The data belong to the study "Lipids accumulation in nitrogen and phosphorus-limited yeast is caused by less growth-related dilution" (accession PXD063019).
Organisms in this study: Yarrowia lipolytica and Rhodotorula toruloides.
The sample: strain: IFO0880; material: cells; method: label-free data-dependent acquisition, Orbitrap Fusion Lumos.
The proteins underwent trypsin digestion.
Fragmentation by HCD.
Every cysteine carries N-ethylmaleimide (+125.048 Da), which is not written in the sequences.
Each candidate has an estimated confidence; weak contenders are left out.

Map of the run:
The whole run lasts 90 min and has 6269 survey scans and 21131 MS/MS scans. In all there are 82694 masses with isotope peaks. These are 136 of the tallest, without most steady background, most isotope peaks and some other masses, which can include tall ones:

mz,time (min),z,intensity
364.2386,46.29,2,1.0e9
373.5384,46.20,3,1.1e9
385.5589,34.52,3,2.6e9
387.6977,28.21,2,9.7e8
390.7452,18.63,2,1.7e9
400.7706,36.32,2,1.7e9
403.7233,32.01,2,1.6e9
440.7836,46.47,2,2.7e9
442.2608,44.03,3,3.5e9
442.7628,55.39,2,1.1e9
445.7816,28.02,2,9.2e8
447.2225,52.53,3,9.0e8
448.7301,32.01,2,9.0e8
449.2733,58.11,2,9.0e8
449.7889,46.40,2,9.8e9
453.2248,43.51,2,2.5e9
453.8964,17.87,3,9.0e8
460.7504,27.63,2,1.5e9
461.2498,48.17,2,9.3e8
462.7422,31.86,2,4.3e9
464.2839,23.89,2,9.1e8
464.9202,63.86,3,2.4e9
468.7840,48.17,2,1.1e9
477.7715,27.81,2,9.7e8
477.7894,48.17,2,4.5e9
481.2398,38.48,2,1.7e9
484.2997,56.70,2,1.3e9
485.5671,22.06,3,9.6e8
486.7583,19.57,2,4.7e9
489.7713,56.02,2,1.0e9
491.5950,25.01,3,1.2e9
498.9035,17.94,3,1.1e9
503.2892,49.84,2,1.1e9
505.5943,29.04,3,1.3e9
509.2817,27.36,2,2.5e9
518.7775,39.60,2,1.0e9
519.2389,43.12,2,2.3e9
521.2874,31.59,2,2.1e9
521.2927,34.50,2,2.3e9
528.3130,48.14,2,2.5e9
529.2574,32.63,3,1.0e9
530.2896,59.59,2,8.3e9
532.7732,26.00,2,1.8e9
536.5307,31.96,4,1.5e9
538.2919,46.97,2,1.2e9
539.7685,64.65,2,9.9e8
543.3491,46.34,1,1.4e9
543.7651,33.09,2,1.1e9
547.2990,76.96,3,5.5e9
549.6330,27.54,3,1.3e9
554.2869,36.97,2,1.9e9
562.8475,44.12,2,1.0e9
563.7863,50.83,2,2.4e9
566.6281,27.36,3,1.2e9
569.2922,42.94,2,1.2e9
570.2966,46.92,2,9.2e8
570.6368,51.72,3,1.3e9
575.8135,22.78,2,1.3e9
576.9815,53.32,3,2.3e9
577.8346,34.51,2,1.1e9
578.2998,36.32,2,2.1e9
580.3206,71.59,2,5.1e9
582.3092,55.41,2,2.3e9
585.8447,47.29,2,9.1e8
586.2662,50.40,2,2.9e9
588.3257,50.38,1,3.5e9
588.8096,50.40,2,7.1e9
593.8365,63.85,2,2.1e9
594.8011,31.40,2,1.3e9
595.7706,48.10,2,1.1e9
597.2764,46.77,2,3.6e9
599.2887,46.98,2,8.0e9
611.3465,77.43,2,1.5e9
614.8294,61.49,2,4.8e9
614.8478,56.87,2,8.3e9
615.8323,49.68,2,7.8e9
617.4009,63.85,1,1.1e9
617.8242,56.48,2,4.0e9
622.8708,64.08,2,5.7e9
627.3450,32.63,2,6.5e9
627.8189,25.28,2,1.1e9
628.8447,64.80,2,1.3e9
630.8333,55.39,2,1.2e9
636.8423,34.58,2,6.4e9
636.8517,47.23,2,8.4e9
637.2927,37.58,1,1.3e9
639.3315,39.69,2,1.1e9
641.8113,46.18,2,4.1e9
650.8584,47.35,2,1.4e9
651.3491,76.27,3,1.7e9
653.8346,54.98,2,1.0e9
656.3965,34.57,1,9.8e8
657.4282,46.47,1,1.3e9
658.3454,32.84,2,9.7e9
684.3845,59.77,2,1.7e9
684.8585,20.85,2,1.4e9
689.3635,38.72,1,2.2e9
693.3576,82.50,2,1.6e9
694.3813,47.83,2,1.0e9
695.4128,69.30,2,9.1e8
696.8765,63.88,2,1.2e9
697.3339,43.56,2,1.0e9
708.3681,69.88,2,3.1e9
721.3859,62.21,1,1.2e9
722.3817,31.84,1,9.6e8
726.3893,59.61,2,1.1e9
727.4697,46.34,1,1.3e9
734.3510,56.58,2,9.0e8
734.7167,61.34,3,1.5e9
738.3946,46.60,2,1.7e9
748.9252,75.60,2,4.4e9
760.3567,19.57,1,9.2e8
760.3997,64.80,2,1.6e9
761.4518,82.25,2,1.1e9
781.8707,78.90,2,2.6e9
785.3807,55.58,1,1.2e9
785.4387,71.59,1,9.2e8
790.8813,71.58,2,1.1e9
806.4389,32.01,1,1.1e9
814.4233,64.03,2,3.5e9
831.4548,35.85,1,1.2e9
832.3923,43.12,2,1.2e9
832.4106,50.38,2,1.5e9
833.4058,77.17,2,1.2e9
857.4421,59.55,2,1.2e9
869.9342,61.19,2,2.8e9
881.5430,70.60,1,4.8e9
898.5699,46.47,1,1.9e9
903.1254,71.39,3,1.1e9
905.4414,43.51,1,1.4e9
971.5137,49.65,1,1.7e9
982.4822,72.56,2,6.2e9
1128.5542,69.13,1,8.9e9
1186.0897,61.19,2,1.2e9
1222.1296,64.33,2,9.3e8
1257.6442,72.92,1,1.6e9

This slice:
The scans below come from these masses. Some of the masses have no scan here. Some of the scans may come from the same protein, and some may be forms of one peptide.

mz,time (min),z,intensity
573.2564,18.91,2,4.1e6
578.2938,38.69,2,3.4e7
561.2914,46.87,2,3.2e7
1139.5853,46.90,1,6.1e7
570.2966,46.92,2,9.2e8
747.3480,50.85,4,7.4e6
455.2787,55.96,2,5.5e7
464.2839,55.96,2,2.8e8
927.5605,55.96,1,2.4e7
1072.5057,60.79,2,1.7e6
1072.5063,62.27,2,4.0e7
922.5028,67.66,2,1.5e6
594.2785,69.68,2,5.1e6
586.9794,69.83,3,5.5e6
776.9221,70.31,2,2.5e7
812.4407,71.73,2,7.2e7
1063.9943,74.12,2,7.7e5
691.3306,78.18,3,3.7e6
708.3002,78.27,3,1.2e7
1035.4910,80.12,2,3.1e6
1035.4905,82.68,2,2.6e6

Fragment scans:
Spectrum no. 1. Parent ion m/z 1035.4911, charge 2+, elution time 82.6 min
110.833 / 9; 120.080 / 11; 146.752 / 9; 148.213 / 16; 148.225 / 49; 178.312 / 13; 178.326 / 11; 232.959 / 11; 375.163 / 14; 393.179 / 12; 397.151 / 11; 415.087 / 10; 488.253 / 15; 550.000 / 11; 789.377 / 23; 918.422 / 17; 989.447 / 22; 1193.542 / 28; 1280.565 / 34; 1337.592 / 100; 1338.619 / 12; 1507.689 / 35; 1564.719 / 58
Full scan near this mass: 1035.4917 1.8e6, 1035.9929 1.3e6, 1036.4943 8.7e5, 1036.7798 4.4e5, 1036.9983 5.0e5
Ion assignments:
120.080 immonium F
375.163 b4-H2O
393.179 b4
488.253 b5-H2O
789.377 y6
918.422 y7
989.447 y8
1193.542 y10
1280.565 y11
1337.592 y12
1507.689 y14
1564.719 y15
Leading candidate: SAFSLGGLGSGFAENEEELR
Estimated confidence: 0.90
Alternative assignments: n/a
Protein: Ammonium-dependent carbamoyl phosphate synthetase (RHTO0S_01e12508g, A0A061AEN9)

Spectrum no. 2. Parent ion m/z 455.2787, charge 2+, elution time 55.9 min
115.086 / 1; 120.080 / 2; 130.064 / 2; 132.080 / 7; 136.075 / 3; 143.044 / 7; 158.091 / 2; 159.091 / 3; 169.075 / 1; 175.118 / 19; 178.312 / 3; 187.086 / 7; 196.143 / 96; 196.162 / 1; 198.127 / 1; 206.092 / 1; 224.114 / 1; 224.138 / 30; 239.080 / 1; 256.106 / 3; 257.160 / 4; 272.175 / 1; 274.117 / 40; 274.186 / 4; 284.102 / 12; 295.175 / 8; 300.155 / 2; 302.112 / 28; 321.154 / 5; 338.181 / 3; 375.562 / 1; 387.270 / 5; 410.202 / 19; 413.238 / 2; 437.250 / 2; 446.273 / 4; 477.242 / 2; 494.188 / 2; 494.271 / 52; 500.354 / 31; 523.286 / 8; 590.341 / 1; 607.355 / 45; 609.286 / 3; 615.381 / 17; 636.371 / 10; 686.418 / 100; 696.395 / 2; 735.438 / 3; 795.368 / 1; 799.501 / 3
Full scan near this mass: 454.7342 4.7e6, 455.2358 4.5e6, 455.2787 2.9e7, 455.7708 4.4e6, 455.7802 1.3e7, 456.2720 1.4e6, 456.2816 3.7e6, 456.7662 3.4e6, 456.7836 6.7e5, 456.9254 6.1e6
Ion assignments: none
Leading candidate: no reliable match

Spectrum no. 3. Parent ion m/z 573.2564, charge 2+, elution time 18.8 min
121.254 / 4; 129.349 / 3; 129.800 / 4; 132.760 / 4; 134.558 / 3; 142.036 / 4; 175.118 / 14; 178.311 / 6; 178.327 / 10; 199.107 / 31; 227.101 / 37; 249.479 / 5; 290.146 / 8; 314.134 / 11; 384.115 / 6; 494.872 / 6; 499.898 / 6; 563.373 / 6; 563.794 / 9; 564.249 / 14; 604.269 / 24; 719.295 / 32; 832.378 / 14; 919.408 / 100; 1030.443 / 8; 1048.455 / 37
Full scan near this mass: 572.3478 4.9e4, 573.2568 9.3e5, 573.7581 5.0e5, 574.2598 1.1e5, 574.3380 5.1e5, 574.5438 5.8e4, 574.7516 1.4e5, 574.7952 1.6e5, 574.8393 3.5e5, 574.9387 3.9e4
Ion assignments:
175.118 y1
199.107 a2
227.101 b2
290.146 y2
314.134 b3
564.249 p-H2O++
604.269 y5
719.295 y6
832.378 y7
919.408 y8
1030.443 y9-H2O
1048.455 y9
Leading candidate: PESIDNAEDR
Estimated confidence: 0.99
Alternative assignments: n/a
Protein: Ammonium-dependent carbamoyl phosphate synthetase (RHTO0S_01e12508g, A0A061AEN9)

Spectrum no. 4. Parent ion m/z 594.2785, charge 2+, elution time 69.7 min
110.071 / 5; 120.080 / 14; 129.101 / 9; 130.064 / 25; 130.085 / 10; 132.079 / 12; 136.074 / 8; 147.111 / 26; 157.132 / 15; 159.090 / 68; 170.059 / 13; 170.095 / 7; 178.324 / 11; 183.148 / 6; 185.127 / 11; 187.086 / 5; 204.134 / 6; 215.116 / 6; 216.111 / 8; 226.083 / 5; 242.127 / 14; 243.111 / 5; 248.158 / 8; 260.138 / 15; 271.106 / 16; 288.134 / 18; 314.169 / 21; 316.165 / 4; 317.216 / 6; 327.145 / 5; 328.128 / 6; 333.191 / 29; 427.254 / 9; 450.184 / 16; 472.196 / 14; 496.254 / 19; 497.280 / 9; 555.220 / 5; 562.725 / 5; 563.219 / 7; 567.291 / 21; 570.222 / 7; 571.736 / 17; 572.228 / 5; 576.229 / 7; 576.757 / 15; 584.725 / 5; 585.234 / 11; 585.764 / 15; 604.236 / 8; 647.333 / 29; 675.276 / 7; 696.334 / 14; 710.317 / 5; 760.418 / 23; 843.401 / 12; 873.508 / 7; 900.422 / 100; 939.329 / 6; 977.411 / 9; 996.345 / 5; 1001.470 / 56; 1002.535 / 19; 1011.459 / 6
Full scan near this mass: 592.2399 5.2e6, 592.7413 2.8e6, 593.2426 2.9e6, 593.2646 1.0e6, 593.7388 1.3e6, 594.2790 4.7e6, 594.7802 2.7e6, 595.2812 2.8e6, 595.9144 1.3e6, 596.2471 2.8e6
Ion assignments:
120.080 immonium F
129.101 y1-H2O
130.085 y1-NH3
136.074 immonium Y
147.111 y1
159.090 immonium W
260.138 a2
288.134 b2
316.165 y2-NH3
327.145 b3-H2O
333.191 y2
496.254 y3
567.291 y4
585.764 p-NH3++
696.334 y5
843.401 y6
900.422 y7
1001.470 y8
Leading candidate: WTGFEAYWK
Estimated confidence: 0.99
Alternative assignments: n/a
Protein: Ammonium-dependent carbamoyl phosphate synthetase (RHTO0S_01e12508g, A0A061AEN9)

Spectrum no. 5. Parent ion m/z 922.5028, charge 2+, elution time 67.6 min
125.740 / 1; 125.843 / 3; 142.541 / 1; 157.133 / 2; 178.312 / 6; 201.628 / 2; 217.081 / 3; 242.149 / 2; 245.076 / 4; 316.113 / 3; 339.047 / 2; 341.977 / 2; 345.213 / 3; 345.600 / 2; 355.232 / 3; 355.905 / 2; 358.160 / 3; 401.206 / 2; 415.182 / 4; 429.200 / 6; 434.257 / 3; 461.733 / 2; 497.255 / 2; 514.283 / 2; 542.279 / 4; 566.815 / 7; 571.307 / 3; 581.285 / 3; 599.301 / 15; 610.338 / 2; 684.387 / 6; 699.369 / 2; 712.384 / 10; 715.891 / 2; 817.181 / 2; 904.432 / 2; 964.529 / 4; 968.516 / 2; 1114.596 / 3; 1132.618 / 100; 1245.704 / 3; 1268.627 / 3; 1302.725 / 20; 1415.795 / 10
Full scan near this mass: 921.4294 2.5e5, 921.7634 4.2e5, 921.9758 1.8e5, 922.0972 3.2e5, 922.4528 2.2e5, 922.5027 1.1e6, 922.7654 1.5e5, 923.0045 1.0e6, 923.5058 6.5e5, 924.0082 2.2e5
Ion assignments:
157.133 a2
217.081 internal N[Deamidated]E-CO
245.076 internal N[Deamidated]E
358.160 internal LN[Deamidated]E
415.182 internal N[Deamidated]EIG
429.200 b4
434.257 y4
514.283 a5
542.279 b5
566.815 y12++
571.307 a6
581.285 b6-H2O
599.301 b6
684.387 a7
712.384 b7
964.529 y10
1114.596 y12-H2O
1132.618 y12
1245.704 y13
1302.725 y14
1415.795 y15
Leading candidate: ALN[Deamidated]EIGIPAATSTAVSTVK
Estimated confidence: 0.85
Alternative assignments: n/a
Protein: Ammonium-dependent carbamoyl phosphate synthetase (RHTO0S_01e12508g, A0A061AEN9)

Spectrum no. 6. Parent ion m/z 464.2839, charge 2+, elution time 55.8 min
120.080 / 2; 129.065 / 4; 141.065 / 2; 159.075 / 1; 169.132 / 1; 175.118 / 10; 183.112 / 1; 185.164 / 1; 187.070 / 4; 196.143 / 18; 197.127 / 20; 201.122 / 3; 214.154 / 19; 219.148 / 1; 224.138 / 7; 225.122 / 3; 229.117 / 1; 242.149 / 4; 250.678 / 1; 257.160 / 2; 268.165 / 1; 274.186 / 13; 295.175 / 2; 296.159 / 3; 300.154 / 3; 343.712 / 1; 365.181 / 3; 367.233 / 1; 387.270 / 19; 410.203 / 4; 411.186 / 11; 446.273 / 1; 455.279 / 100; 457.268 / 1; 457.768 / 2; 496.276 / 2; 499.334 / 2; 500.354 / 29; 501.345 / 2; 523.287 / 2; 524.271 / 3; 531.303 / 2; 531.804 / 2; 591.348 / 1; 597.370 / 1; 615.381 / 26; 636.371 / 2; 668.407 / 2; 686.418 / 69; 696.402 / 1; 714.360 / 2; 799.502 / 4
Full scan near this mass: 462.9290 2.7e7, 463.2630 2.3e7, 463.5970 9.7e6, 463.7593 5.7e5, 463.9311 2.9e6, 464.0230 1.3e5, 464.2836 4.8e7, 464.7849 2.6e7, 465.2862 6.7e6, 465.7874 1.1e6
Ion assignments:
159.075 internal AD-CO
175.118 y1
187.070 internal AD
201.122 internal DL-CO
214.154 a2
224.138 b2-H2O
225.122 b2-NH3
229.117 internal DL
242.149 b2
250.678 y4++
257.160 y2-NH3
274.186 y2
295.175 b3-H2O
296.159 b3-NH3
300.154 internal IAD
343.712 y6++
387.270 y3
410.203 b4-H2O
411.186 b4-NH3
455.279 p-H2O++
500.354 y4
523.287 b5-H2O
524.271 b5-NH3
597.370 y5-H2O
615.381 y5
636.371 b6-H2O
668.407 y6-H2O
686.418 y6
799.502 y7
Leading candidate: QIADLIVR
Estimated confidence: 0.99
Alternative assignments: n/a
Protein: Ammonium-dependent carbamoyl phosphate synthetase (RHTO0S_01e12508g, A0A061AEN9)

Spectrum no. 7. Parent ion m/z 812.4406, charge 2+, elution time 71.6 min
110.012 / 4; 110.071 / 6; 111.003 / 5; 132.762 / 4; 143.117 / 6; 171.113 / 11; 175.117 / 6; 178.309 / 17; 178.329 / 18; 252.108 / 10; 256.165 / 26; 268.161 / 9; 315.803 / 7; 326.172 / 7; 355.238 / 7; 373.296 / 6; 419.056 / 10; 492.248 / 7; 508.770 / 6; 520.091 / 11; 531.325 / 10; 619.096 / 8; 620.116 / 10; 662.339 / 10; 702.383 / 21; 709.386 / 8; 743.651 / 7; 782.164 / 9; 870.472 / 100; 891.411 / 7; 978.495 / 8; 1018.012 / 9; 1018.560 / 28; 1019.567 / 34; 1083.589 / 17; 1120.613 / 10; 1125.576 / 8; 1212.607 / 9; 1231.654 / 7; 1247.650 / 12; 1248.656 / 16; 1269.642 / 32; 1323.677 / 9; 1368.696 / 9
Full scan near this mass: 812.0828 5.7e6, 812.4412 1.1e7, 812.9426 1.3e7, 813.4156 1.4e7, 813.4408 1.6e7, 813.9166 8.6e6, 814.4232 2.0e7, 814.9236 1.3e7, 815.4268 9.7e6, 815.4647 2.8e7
Ion assignments:
256.165 b3
326.172 internal PID
355.238 b4
492.248 y4
702.383 y6
870.472 y8
1019.567 b11
1083.589 y10
1212.607 y11
1247.650 b13
1248.656 b13 iso1
1269.642 y12
1368.696 y13
Leading candidate: AAIVGENVPAPIDVMK
Estimated confidence: 0.99
Alternative assignments: n/a
Protein: Ammonium-dependent carbamoyl phosphate synthetase (RHTO0S_01e12508g, A0A061AEN9)

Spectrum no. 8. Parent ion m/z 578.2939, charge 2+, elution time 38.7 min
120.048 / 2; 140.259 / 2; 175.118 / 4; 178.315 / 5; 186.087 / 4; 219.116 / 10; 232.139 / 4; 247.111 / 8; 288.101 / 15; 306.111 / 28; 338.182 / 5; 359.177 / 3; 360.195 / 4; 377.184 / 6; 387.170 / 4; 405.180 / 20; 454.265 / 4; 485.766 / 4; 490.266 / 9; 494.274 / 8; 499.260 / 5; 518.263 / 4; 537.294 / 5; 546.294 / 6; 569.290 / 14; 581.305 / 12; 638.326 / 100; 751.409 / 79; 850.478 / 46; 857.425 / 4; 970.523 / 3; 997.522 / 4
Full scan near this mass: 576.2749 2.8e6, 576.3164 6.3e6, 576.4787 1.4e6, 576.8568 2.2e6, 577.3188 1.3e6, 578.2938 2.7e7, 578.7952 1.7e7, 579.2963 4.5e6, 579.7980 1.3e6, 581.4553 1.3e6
Ion assignments:
175.118 y1
219.116 internal M[Oxidation]V-CO
247.111 internal M[Oxidation]V
288.101 b3-H2O
306.111 b3
338.182 y2
360.195 internal M[Oxidation]VL
377.184 a4
387.170 b4-H2O
405.180 b4
454.265 b5-CH4SO
490.266 a5
494.274 y4
499.260 y9++
518.263 b5
546.294 p-CH4SO++
569.290 p-H2O++
581.305 y5
638.326 y6
751.409 y7
850.478 y8
997.522 y9
Leading candidate: GTM[Oxidation]VLGSGVYR
Estimated confidence: 0.99
Alternative assignments: n/a
Protein: Ammonium-dependent carbamoyl phosphate synthetase (RHTO0S_01e12508g, A0A061AEN9)

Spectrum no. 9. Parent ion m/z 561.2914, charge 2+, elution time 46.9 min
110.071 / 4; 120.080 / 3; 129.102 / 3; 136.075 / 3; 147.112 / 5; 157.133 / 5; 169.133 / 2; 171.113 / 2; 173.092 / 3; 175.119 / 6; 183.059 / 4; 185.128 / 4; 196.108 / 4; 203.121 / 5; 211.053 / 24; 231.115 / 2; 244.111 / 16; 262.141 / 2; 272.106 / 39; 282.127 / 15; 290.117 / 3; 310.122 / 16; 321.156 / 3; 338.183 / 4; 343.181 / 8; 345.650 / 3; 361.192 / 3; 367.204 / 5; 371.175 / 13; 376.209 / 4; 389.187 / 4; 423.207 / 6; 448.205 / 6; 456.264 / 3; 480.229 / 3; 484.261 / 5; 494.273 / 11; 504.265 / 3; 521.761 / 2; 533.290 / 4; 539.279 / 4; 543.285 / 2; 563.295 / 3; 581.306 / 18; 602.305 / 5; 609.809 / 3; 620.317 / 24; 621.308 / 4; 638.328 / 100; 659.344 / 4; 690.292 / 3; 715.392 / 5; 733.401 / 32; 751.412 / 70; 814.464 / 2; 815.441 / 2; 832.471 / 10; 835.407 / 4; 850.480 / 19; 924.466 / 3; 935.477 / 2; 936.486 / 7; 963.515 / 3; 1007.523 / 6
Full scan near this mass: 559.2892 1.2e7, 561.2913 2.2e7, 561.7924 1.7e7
Ion assignments:
136.075 immonium Y
171.113 internal LG
175.119 y1
203.121 internal MV-CO
231.115 internal MV
244.111 a3
272.106 b3
321.156 y2-NH3
338.183 y2
343.181 a4
367.204 y7-H2O++
371.175 b4
376.209 y7++
456.264 a5
484.261 b5
494.273 y4
563.295 y5-H2O
581.306 y5
620.317 y6-H2O
638.328 y6
733.401 y7-H2O
751.412 y7
832.471 y8-H2O
850.480 y8
963.515 y9-H2O
Leading candidate: GT[Dehydrated]MVLGSGVYR
Estimated confidence: 0.35
Alternative assignments: n/a
Protein: Ammonium-dependent carbamoyl phosphate synthetase (RHTO0S_01e12508g, A0A061AEN9), if the peptide is right

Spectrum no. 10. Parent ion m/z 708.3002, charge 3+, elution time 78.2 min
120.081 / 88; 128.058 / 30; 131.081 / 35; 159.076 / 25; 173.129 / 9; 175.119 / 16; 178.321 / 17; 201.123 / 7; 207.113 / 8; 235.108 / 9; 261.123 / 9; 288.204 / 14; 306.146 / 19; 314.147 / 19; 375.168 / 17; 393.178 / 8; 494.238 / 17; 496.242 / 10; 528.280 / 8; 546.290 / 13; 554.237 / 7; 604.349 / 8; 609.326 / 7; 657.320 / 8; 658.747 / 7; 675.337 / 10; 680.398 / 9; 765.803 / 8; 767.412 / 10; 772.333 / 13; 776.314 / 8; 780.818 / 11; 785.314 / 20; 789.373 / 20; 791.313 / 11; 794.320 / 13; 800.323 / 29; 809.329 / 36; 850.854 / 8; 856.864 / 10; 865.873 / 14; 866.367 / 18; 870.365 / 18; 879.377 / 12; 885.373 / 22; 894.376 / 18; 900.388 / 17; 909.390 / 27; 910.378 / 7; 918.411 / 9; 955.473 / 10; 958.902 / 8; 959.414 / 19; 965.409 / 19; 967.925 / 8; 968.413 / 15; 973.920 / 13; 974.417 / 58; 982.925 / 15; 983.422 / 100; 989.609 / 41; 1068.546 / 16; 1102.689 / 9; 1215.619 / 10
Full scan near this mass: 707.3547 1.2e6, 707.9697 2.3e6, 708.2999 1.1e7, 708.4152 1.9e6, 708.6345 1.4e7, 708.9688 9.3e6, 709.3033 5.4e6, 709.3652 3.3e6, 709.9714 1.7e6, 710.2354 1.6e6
Ion assignments:
120.081 immonium F
131.081 a2
159.076 b2
173.129 internal SL-CO
175.119 y1
201.123 internal SL
207.113 internal FS-CO
235.108 internal FS
288.204 y2
306.146 b3
375.168 b4-H2O
393.178 b4
528.280 y4-H2O
546.290 y4
657.320 y5-H2O
675.337 y5
772.333 y6-NH3
780.818 y14++
789.373 y6
800.323 y15-H2O++
809.329 y15++
856.864 y16-H2O++
865.873 y16++
866.367 y16++ iso1
900.388 y17-H2O++
909.390 y17++
973.920 y18-H2O++
974.417 y18-NH3++
982.925 y18++
Leading candidate: SAFSLGGLGSGFAENEEELR plus an iron(III) ion in place of three protons (+52.911 Da), site not determined
Estimated confidence: 0.90
Alternative assignments: n/a
Protein: Ammonium-dependent carbamoyl phosphate synthetase (RHTO0S_01e12508g, A0A061AEN9)

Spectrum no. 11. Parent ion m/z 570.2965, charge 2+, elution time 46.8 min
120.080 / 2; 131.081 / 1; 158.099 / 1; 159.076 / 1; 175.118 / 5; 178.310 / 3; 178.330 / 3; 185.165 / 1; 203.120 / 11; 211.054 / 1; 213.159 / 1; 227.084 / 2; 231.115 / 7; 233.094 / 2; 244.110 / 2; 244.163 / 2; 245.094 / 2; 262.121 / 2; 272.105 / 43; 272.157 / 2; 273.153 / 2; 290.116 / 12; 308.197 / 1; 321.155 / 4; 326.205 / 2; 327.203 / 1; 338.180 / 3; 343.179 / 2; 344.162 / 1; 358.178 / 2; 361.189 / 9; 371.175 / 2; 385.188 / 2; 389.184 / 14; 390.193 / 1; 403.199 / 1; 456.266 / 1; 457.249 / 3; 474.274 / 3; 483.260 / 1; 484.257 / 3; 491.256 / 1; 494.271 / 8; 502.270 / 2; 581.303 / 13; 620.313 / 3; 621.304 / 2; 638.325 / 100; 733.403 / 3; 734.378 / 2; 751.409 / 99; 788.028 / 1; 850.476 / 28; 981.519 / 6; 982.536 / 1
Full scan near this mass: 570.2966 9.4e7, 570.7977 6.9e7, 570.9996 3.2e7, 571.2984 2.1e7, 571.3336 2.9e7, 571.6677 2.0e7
Relative to scan 8, this peptide measures about 15.99 Da lighter. The peaks in common include that scan's y1, y2, y4, y5, y6, y7 and y8. Shifted by that mass, divided by the ion's charge: scan 8's b3 to 290.116, b4 to 389.184, b5 to 502.270, y9 to 981.519, y9++ to 491.256.
Ion assignments:
131.081 a2
159.076 b2
175.118 y1
185.165 internal VL-CO
203.120 internal MV-CO
213.159 internal VL
231.115 internal MV
233.094 internal TM
262.121 a3
272.105 b3-H2O
290.116 b3
321.155 y2-NH3
338.180 y2
361.189 a4
371.175 b4-H2O
389.184 b4
474.274 a5
484.257 b5-H2O
491.256 y9++
494.271 y4
502.270 b5
581.303 y5
620.313 y6-H2O
621.304 y6-NH3
638.325 y6
733.403 y7-H2O
734.378 y7-NH3
751.409 y7
850.476 y8
981.519 y9
Leading candidate: GTMVLGSGVYR
Estimated confidence: 0.99
Alternative assignments: n/a
Protein: Ammonium-dependent carbamoyl phosphate synthetase (RHTO0S_01e12508g, A0A061AEN9)

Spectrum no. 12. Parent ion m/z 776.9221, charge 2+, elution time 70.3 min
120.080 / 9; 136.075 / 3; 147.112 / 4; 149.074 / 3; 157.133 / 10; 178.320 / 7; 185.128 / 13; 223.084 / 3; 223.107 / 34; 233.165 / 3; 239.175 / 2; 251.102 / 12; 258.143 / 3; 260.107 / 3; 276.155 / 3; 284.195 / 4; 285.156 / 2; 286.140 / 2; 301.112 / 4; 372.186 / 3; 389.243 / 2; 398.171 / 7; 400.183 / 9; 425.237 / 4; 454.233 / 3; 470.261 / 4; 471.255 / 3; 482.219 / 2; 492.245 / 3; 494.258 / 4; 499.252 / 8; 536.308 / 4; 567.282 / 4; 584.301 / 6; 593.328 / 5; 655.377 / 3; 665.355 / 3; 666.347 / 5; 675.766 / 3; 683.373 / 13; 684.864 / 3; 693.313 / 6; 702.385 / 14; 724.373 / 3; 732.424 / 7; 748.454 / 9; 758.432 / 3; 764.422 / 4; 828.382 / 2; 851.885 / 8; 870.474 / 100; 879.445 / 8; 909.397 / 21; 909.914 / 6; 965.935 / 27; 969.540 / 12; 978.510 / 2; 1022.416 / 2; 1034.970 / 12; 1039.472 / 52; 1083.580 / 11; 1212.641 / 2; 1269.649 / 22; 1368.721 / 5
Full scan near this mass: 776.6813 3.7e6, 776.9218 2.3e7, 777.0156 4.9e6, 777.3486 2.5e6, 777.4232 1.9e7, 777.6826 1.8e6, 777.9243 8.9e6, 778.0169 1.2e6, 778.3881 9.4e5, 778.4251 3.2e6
Compared with scan 7, this peptide measures about 71.04 Da lighter. The peaks in common include that scan's y4, y6, y8, y10, y12 and y13. Moved by the same mass: that scan's b3 to 185.128 (b2 here), b4 to 284.195 (b3 here).
Ion assignments:
147.112 y1
157.133 a2
185.128 b2
284.195 b3
286.140 internal VGE
301.112 internal GEN
400.183 internal VGEN
425.237 internal PIDV
470.261 b5
492.245 y4
494.258 internal PAPID
567.282 b6-NH3
584.301 b6
593.328 internal PAPIDV
655.377 a7
665.355 b7-H2O
666.347 b7-NH3
683.373 b7
684.864 y13++
702.385 y6
870.474 y8
969.540 y9
1083.580 y10
1212.641 y11
1269.649 y12
1368.721 y13
Leading candidate: AIVGENVPAPIDVMK
Estimated confidence: 0.99
Alternative assignments: n/a
Protein: Ammonium-dependent carbamoyl phosphate synthetase (RHTO0S_01e12508g, A0A061AEN9)

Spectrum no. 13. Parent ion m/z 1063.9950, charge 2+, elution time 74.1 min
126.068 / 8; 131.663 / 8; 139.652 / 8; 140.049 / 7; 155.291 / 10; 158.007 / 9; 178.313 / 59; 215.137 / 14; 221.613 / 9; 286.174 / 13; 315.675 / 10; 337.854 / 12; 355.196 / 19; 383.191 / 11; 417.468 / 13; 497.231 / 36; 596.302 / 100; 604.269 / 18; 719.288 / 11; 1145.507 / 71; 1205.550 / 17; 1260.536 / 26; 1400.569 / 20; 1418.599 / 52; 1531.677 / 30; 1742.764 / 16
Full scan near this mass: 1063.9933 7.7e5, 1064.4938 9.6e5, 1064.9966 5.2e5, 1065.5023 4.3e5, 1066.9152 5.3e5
Ion assignments:
355.196 a4
383.191 b4
497.231 b5
596.302 b6
604.269 y5
719.288 y6
1145.507 y10
1260.536 y11
1400.569 y13-H2O
1418.599 y13
1531.677 y14
Leading candidate: [Gln->pyro-Glu]-QTGINVLGTDPESIDNAEDR
Estimated confidence: 0.90
Alternative assignments: n/a
Protein: Ammonium-dependent carbamoyl phosphate synthetase (RHTO0S_01e12508g, A0A061AEN9)

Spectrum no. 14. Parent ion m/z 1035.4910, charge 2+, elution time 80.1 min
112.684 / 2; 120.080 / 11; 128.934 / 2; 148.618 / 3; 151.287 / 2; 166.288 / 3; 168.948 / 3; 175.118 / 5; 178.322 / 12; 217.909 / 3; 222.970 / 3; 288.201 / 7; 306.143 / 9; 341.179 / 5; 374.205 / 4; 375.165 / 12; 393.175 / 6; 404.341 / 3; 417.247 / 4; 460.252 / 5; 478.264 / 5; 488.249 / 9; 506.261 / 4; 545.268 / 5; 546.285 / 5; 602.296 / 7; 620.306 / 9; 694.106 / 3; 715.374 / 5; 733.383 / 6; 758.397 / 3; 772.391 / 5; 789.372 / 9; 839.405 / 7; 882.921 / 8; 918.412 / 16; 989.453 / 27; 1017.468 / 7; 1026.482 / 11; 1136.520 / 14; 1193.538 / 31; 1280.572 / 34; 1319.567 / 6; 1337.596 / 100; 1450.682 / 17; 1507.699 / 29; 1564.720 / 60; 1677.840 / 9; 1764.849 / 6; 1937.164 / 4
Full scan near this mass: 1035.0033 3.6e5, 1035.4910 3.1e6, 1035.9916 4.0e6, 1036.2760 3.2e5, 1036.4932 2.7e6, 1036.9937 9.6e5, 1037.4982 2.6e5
Same precursor as scan 1, but 2 min earlier. Recurring here: that scan's y6, y7, y8, y10, y11, y12, y14 and y15.
Ion assignments:
120.080 immonium F
175.118 y1
288.201 y2
306.143 b3
375.165 b4-H2O
393.175 b4
417.247 y3
478.264 a5
488.249 b5-H2O
506.261 b5
545.268 b6-H2O
546.285 y4
602.296 b7-H2O
620.306 b7
715.374 b8-H2O
733.383 b8
772.391 b9-H2O
789.372 y6
839.405 y16++
882.921 y17++
918.412 y7
989.453 y8
1026.482 p-H2O++
1136.520 y9
1193.538 y10
1280.572 y11
1319.567 y12-H2O
1337.596 y12
1450.682 y13
1507.699 y14
1564.720 y15
1764.849 y17
Leading candidate: SAFSLGGLGSGFAENEEELR
Estimated confidence: 0.99
Alternative assignments: n/a
Protein: Ammonium-dependent carbamoyl phosphate synthetase (RHTO0S_01e12508g, A0A061AEN9)

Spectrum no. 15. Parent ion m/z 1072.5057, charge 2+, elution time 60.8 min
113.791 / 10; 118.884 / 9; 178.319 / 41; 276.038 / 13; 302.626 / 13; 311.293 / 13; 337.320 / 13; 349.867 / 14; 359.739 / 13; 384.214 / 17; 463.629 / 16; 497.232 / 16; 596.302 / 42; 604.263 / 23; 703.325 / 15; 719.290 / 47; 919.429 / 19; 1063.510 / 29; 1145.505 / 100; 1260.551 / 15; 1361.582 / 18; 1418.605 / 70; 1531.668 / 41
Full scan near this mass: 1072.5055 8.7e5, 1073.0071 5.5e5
Compared with scan 13, the neutral mass is about 17.02 Da heavier. Recurring here: scan 13's y5, y6, y10, y11, y13 and y14.
Ion assignments:
497.232 b5-NH3
596.302 b6-NH3
604.263 y5
719.290 y6
919.429 y8
1063.510 p-H2O++
1145.505 y10
1260.551 y11
1361.582 y12
1418.605 y13
1531.668 y14
Leading candidate: QTGINVLGTDPESIDNAEDR
Estimated confidence: 0.90
Alternative assignments: n/a
Protein: Ammonium-dependent carbamoyl phosphate synthetase (RHTO0S_01e12508g, A0A061AEN9)

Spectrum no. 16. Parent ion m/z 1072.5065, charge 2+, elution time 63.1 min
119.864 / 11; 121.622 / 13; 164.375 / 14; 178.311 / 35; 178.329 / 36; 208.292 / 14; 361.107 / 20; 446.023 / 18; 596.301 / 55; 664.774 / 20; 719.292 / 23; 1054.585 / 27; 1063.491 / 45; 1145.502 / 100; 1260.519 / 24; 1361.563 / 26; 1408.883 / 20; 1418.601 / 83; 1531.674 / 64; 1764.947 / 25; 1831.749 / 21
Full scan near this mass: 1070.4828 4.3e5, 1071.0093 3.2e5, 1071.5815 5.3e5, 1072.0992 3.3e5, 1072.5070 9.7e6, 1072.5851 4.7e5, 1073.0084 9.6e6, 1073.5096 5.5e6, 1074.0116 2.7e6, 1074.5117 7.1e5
The same precursor as scan 15, but 2 min later. The peaks in common include scan 15's y6, y10, y12, y13 and y14.
Ion assignments:
596.301 b6-NH3
719.292 y6
1063.491 p-H2O++
1145.502 y10
1260.519 y11
1361.563 y12
1418.601 y13
1531.674 y14
Leading candidate: QTGINVLGTDPESIDNAEDR
Estimated confidence: 0.90
Alternative assignments: n/a
Protein: Ammonium-dependent carbamoyl phosphate synthetase (RHTO0S_01e12508g, A0A061AEN9)

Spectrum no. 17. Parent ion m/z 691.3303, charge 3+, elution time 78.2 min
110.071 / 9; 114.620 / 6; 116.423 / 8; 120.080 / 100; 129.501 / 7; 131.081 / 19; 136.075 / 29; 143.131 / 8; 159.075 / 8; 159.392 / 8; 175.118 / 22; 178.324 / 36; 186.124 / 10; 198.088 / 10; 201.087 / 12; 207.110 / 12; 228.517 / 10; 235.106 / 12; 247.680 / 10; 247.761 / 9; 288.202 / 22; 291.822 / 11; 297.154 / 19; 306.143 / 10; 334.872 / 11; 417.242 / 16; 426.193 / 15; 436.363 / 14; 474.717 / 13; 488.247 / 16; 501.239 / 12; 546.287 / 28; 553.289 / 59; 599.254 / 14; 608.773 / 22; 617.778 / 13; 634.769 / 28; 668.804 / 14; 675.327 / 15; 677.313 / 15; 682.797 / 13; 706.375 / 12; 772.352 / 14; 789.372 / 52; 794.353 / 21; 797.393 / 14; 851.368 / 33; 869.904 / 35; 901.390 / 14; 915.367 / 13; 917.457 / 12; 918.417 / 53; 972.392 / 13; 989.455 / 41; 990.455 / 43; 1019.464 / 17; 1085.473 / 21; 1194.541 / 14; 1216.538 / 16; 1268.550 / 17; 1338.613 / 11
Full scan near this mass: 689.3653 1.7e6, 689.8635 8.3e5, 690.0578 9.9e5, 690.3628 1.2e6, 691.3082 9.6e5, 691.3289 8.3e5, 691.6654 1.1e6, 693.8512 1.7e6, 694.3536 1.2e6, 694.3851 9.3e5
Ion assignments:
120.080 immonium F
131.081 a2
159.075 b2
175.118 y1
288.202 y2
306.143 b3
417.242 y3
488.247 b5-H2O
546.287 y4
675.327 y5
772.352 y6-NH3
789.372 y6
901.390 y7-NH3
918.417 y7
989.455 y8
990.455 y8 iso1
Leading candidate: SAFSLGGLGSGFAENEEELR via the M+2 peak
Estimated confidence: 0.99
Alternative assignments: n/a
Protein: Ammonium-dependent carbamoyl phosphate synthetase (RHTO0S_01e12508g, A0A061AEN9)

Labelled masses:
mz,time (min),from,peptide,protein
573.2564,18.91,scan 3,PESIDNAEDR,Ammonium-dependent carbamoyl phosphate synthetase (A0A061AEN9)
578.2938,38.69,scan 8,GTM[Oxidation]VLGSGVYR,Ammonium-dependent carbamoyl phosphate synthetase (A0A061AEN9)
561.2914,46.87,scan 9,GT[Dehydrated]MVLGSGVYR (only a guess),"Ammonium-dependent carbamoyl phosphate synthetase (A0A061AEN9), if the peptide is right"
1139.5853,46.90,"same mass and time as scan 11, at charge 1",GTMVLGSGVYR,Ammonium-dependent carbamoyl phosphate synthetase (A0A061AEN9)
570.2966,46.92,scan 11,GTMVLGSGVYR,Ammonium-dependent carbamoyl phosphate synthetase (A0A061AEN9)
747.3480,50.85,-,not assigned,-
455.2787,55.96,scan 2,not assigned,-
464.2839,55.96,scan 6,QIADLIVR,Ammonium-dependent carbamoyl phosphate synthetase (A0A061AEN9)
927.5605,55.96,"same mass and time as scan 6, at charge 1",QIADLIVR,Ammonium-dependent carbamoyl phosphate synthetase (A0A061AEN9)
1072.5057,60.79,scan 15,QTGINVLGTDPESIDNAEDR,Ammonium-dependent carbamoyl phosphate synthetase (A0A061AEN9)
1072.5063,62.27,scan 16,QTGINVLGTDPESIDNAEDR,Ammonium-dependent carbamoyl phosphate synthetase (A0A061AEN9)
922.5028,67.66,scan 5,ALN[Deamidated]EIGIPAATSTAVSTVK,Ammonium-dependent carbamoyl phosphate synthetase (A0A061AEN9)
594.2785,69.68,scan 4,WTGFEAYWK,Ammonium-dependent carbamoyl phosphate synthetase (A0A061AEN9)
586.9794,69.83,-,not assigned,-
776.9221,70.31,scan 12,AIVGENVPAPIDVMK,Ammonium-dependent carbamoyl phosphate synthetase (A0A061AEN9)
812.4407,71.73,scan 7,AAIVGENVPAPIDVMK,Ammonium-dependent carbamoyl phosphate synthetase (A0A061AEN9)
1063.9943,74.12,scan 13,[Gln->pyro-Glu]-QTGINVLGTDPESIDNAEDR,Ammonium-dependent carbamoyl phosphate synthetase (A0A061AEN9)
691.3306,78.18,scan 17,SAFSLGGLGSGFAENEEELR via the M+2 peak,Ammonium-dependent carbamoyl phosphate synthetase (A0A061AEN9)
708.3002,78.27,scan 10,"SAFSLGGLGSGFAENEEELR and an iron(III) ion in place of three protons (+52.911 Da), position not fixed by the fragments",Ammonium-dependent carbamoyl phosphate synthetase (A0A061AEN9)
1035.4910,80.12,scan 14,SAFSLGGLGSGFAENEEELR,Ammonium-dependent carbamoyl phosphate synthetase (A0A061AEN9)
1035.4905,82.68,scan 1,SAFSLGGLGSGFAENEEELR,Ammonium-dependent carbamoyl phosphate synthetase (A0A061AEN9)

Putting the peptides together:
- Scans 1, 3, 4, 5, 6, 7, 8, 10, 11, 12, 13, 14, 15, 16 and 17: 9 peptides of Ammonium-dependent carbamoyl phosphate synthetase (RHTO0S_01e12508g, A0A061AEN9). These scans cover residues 219-237, 254-273, 486-494, 577-584, 642-652, 737-756 and 953-968 of its 1180 residues. Scan 9 may belong here too.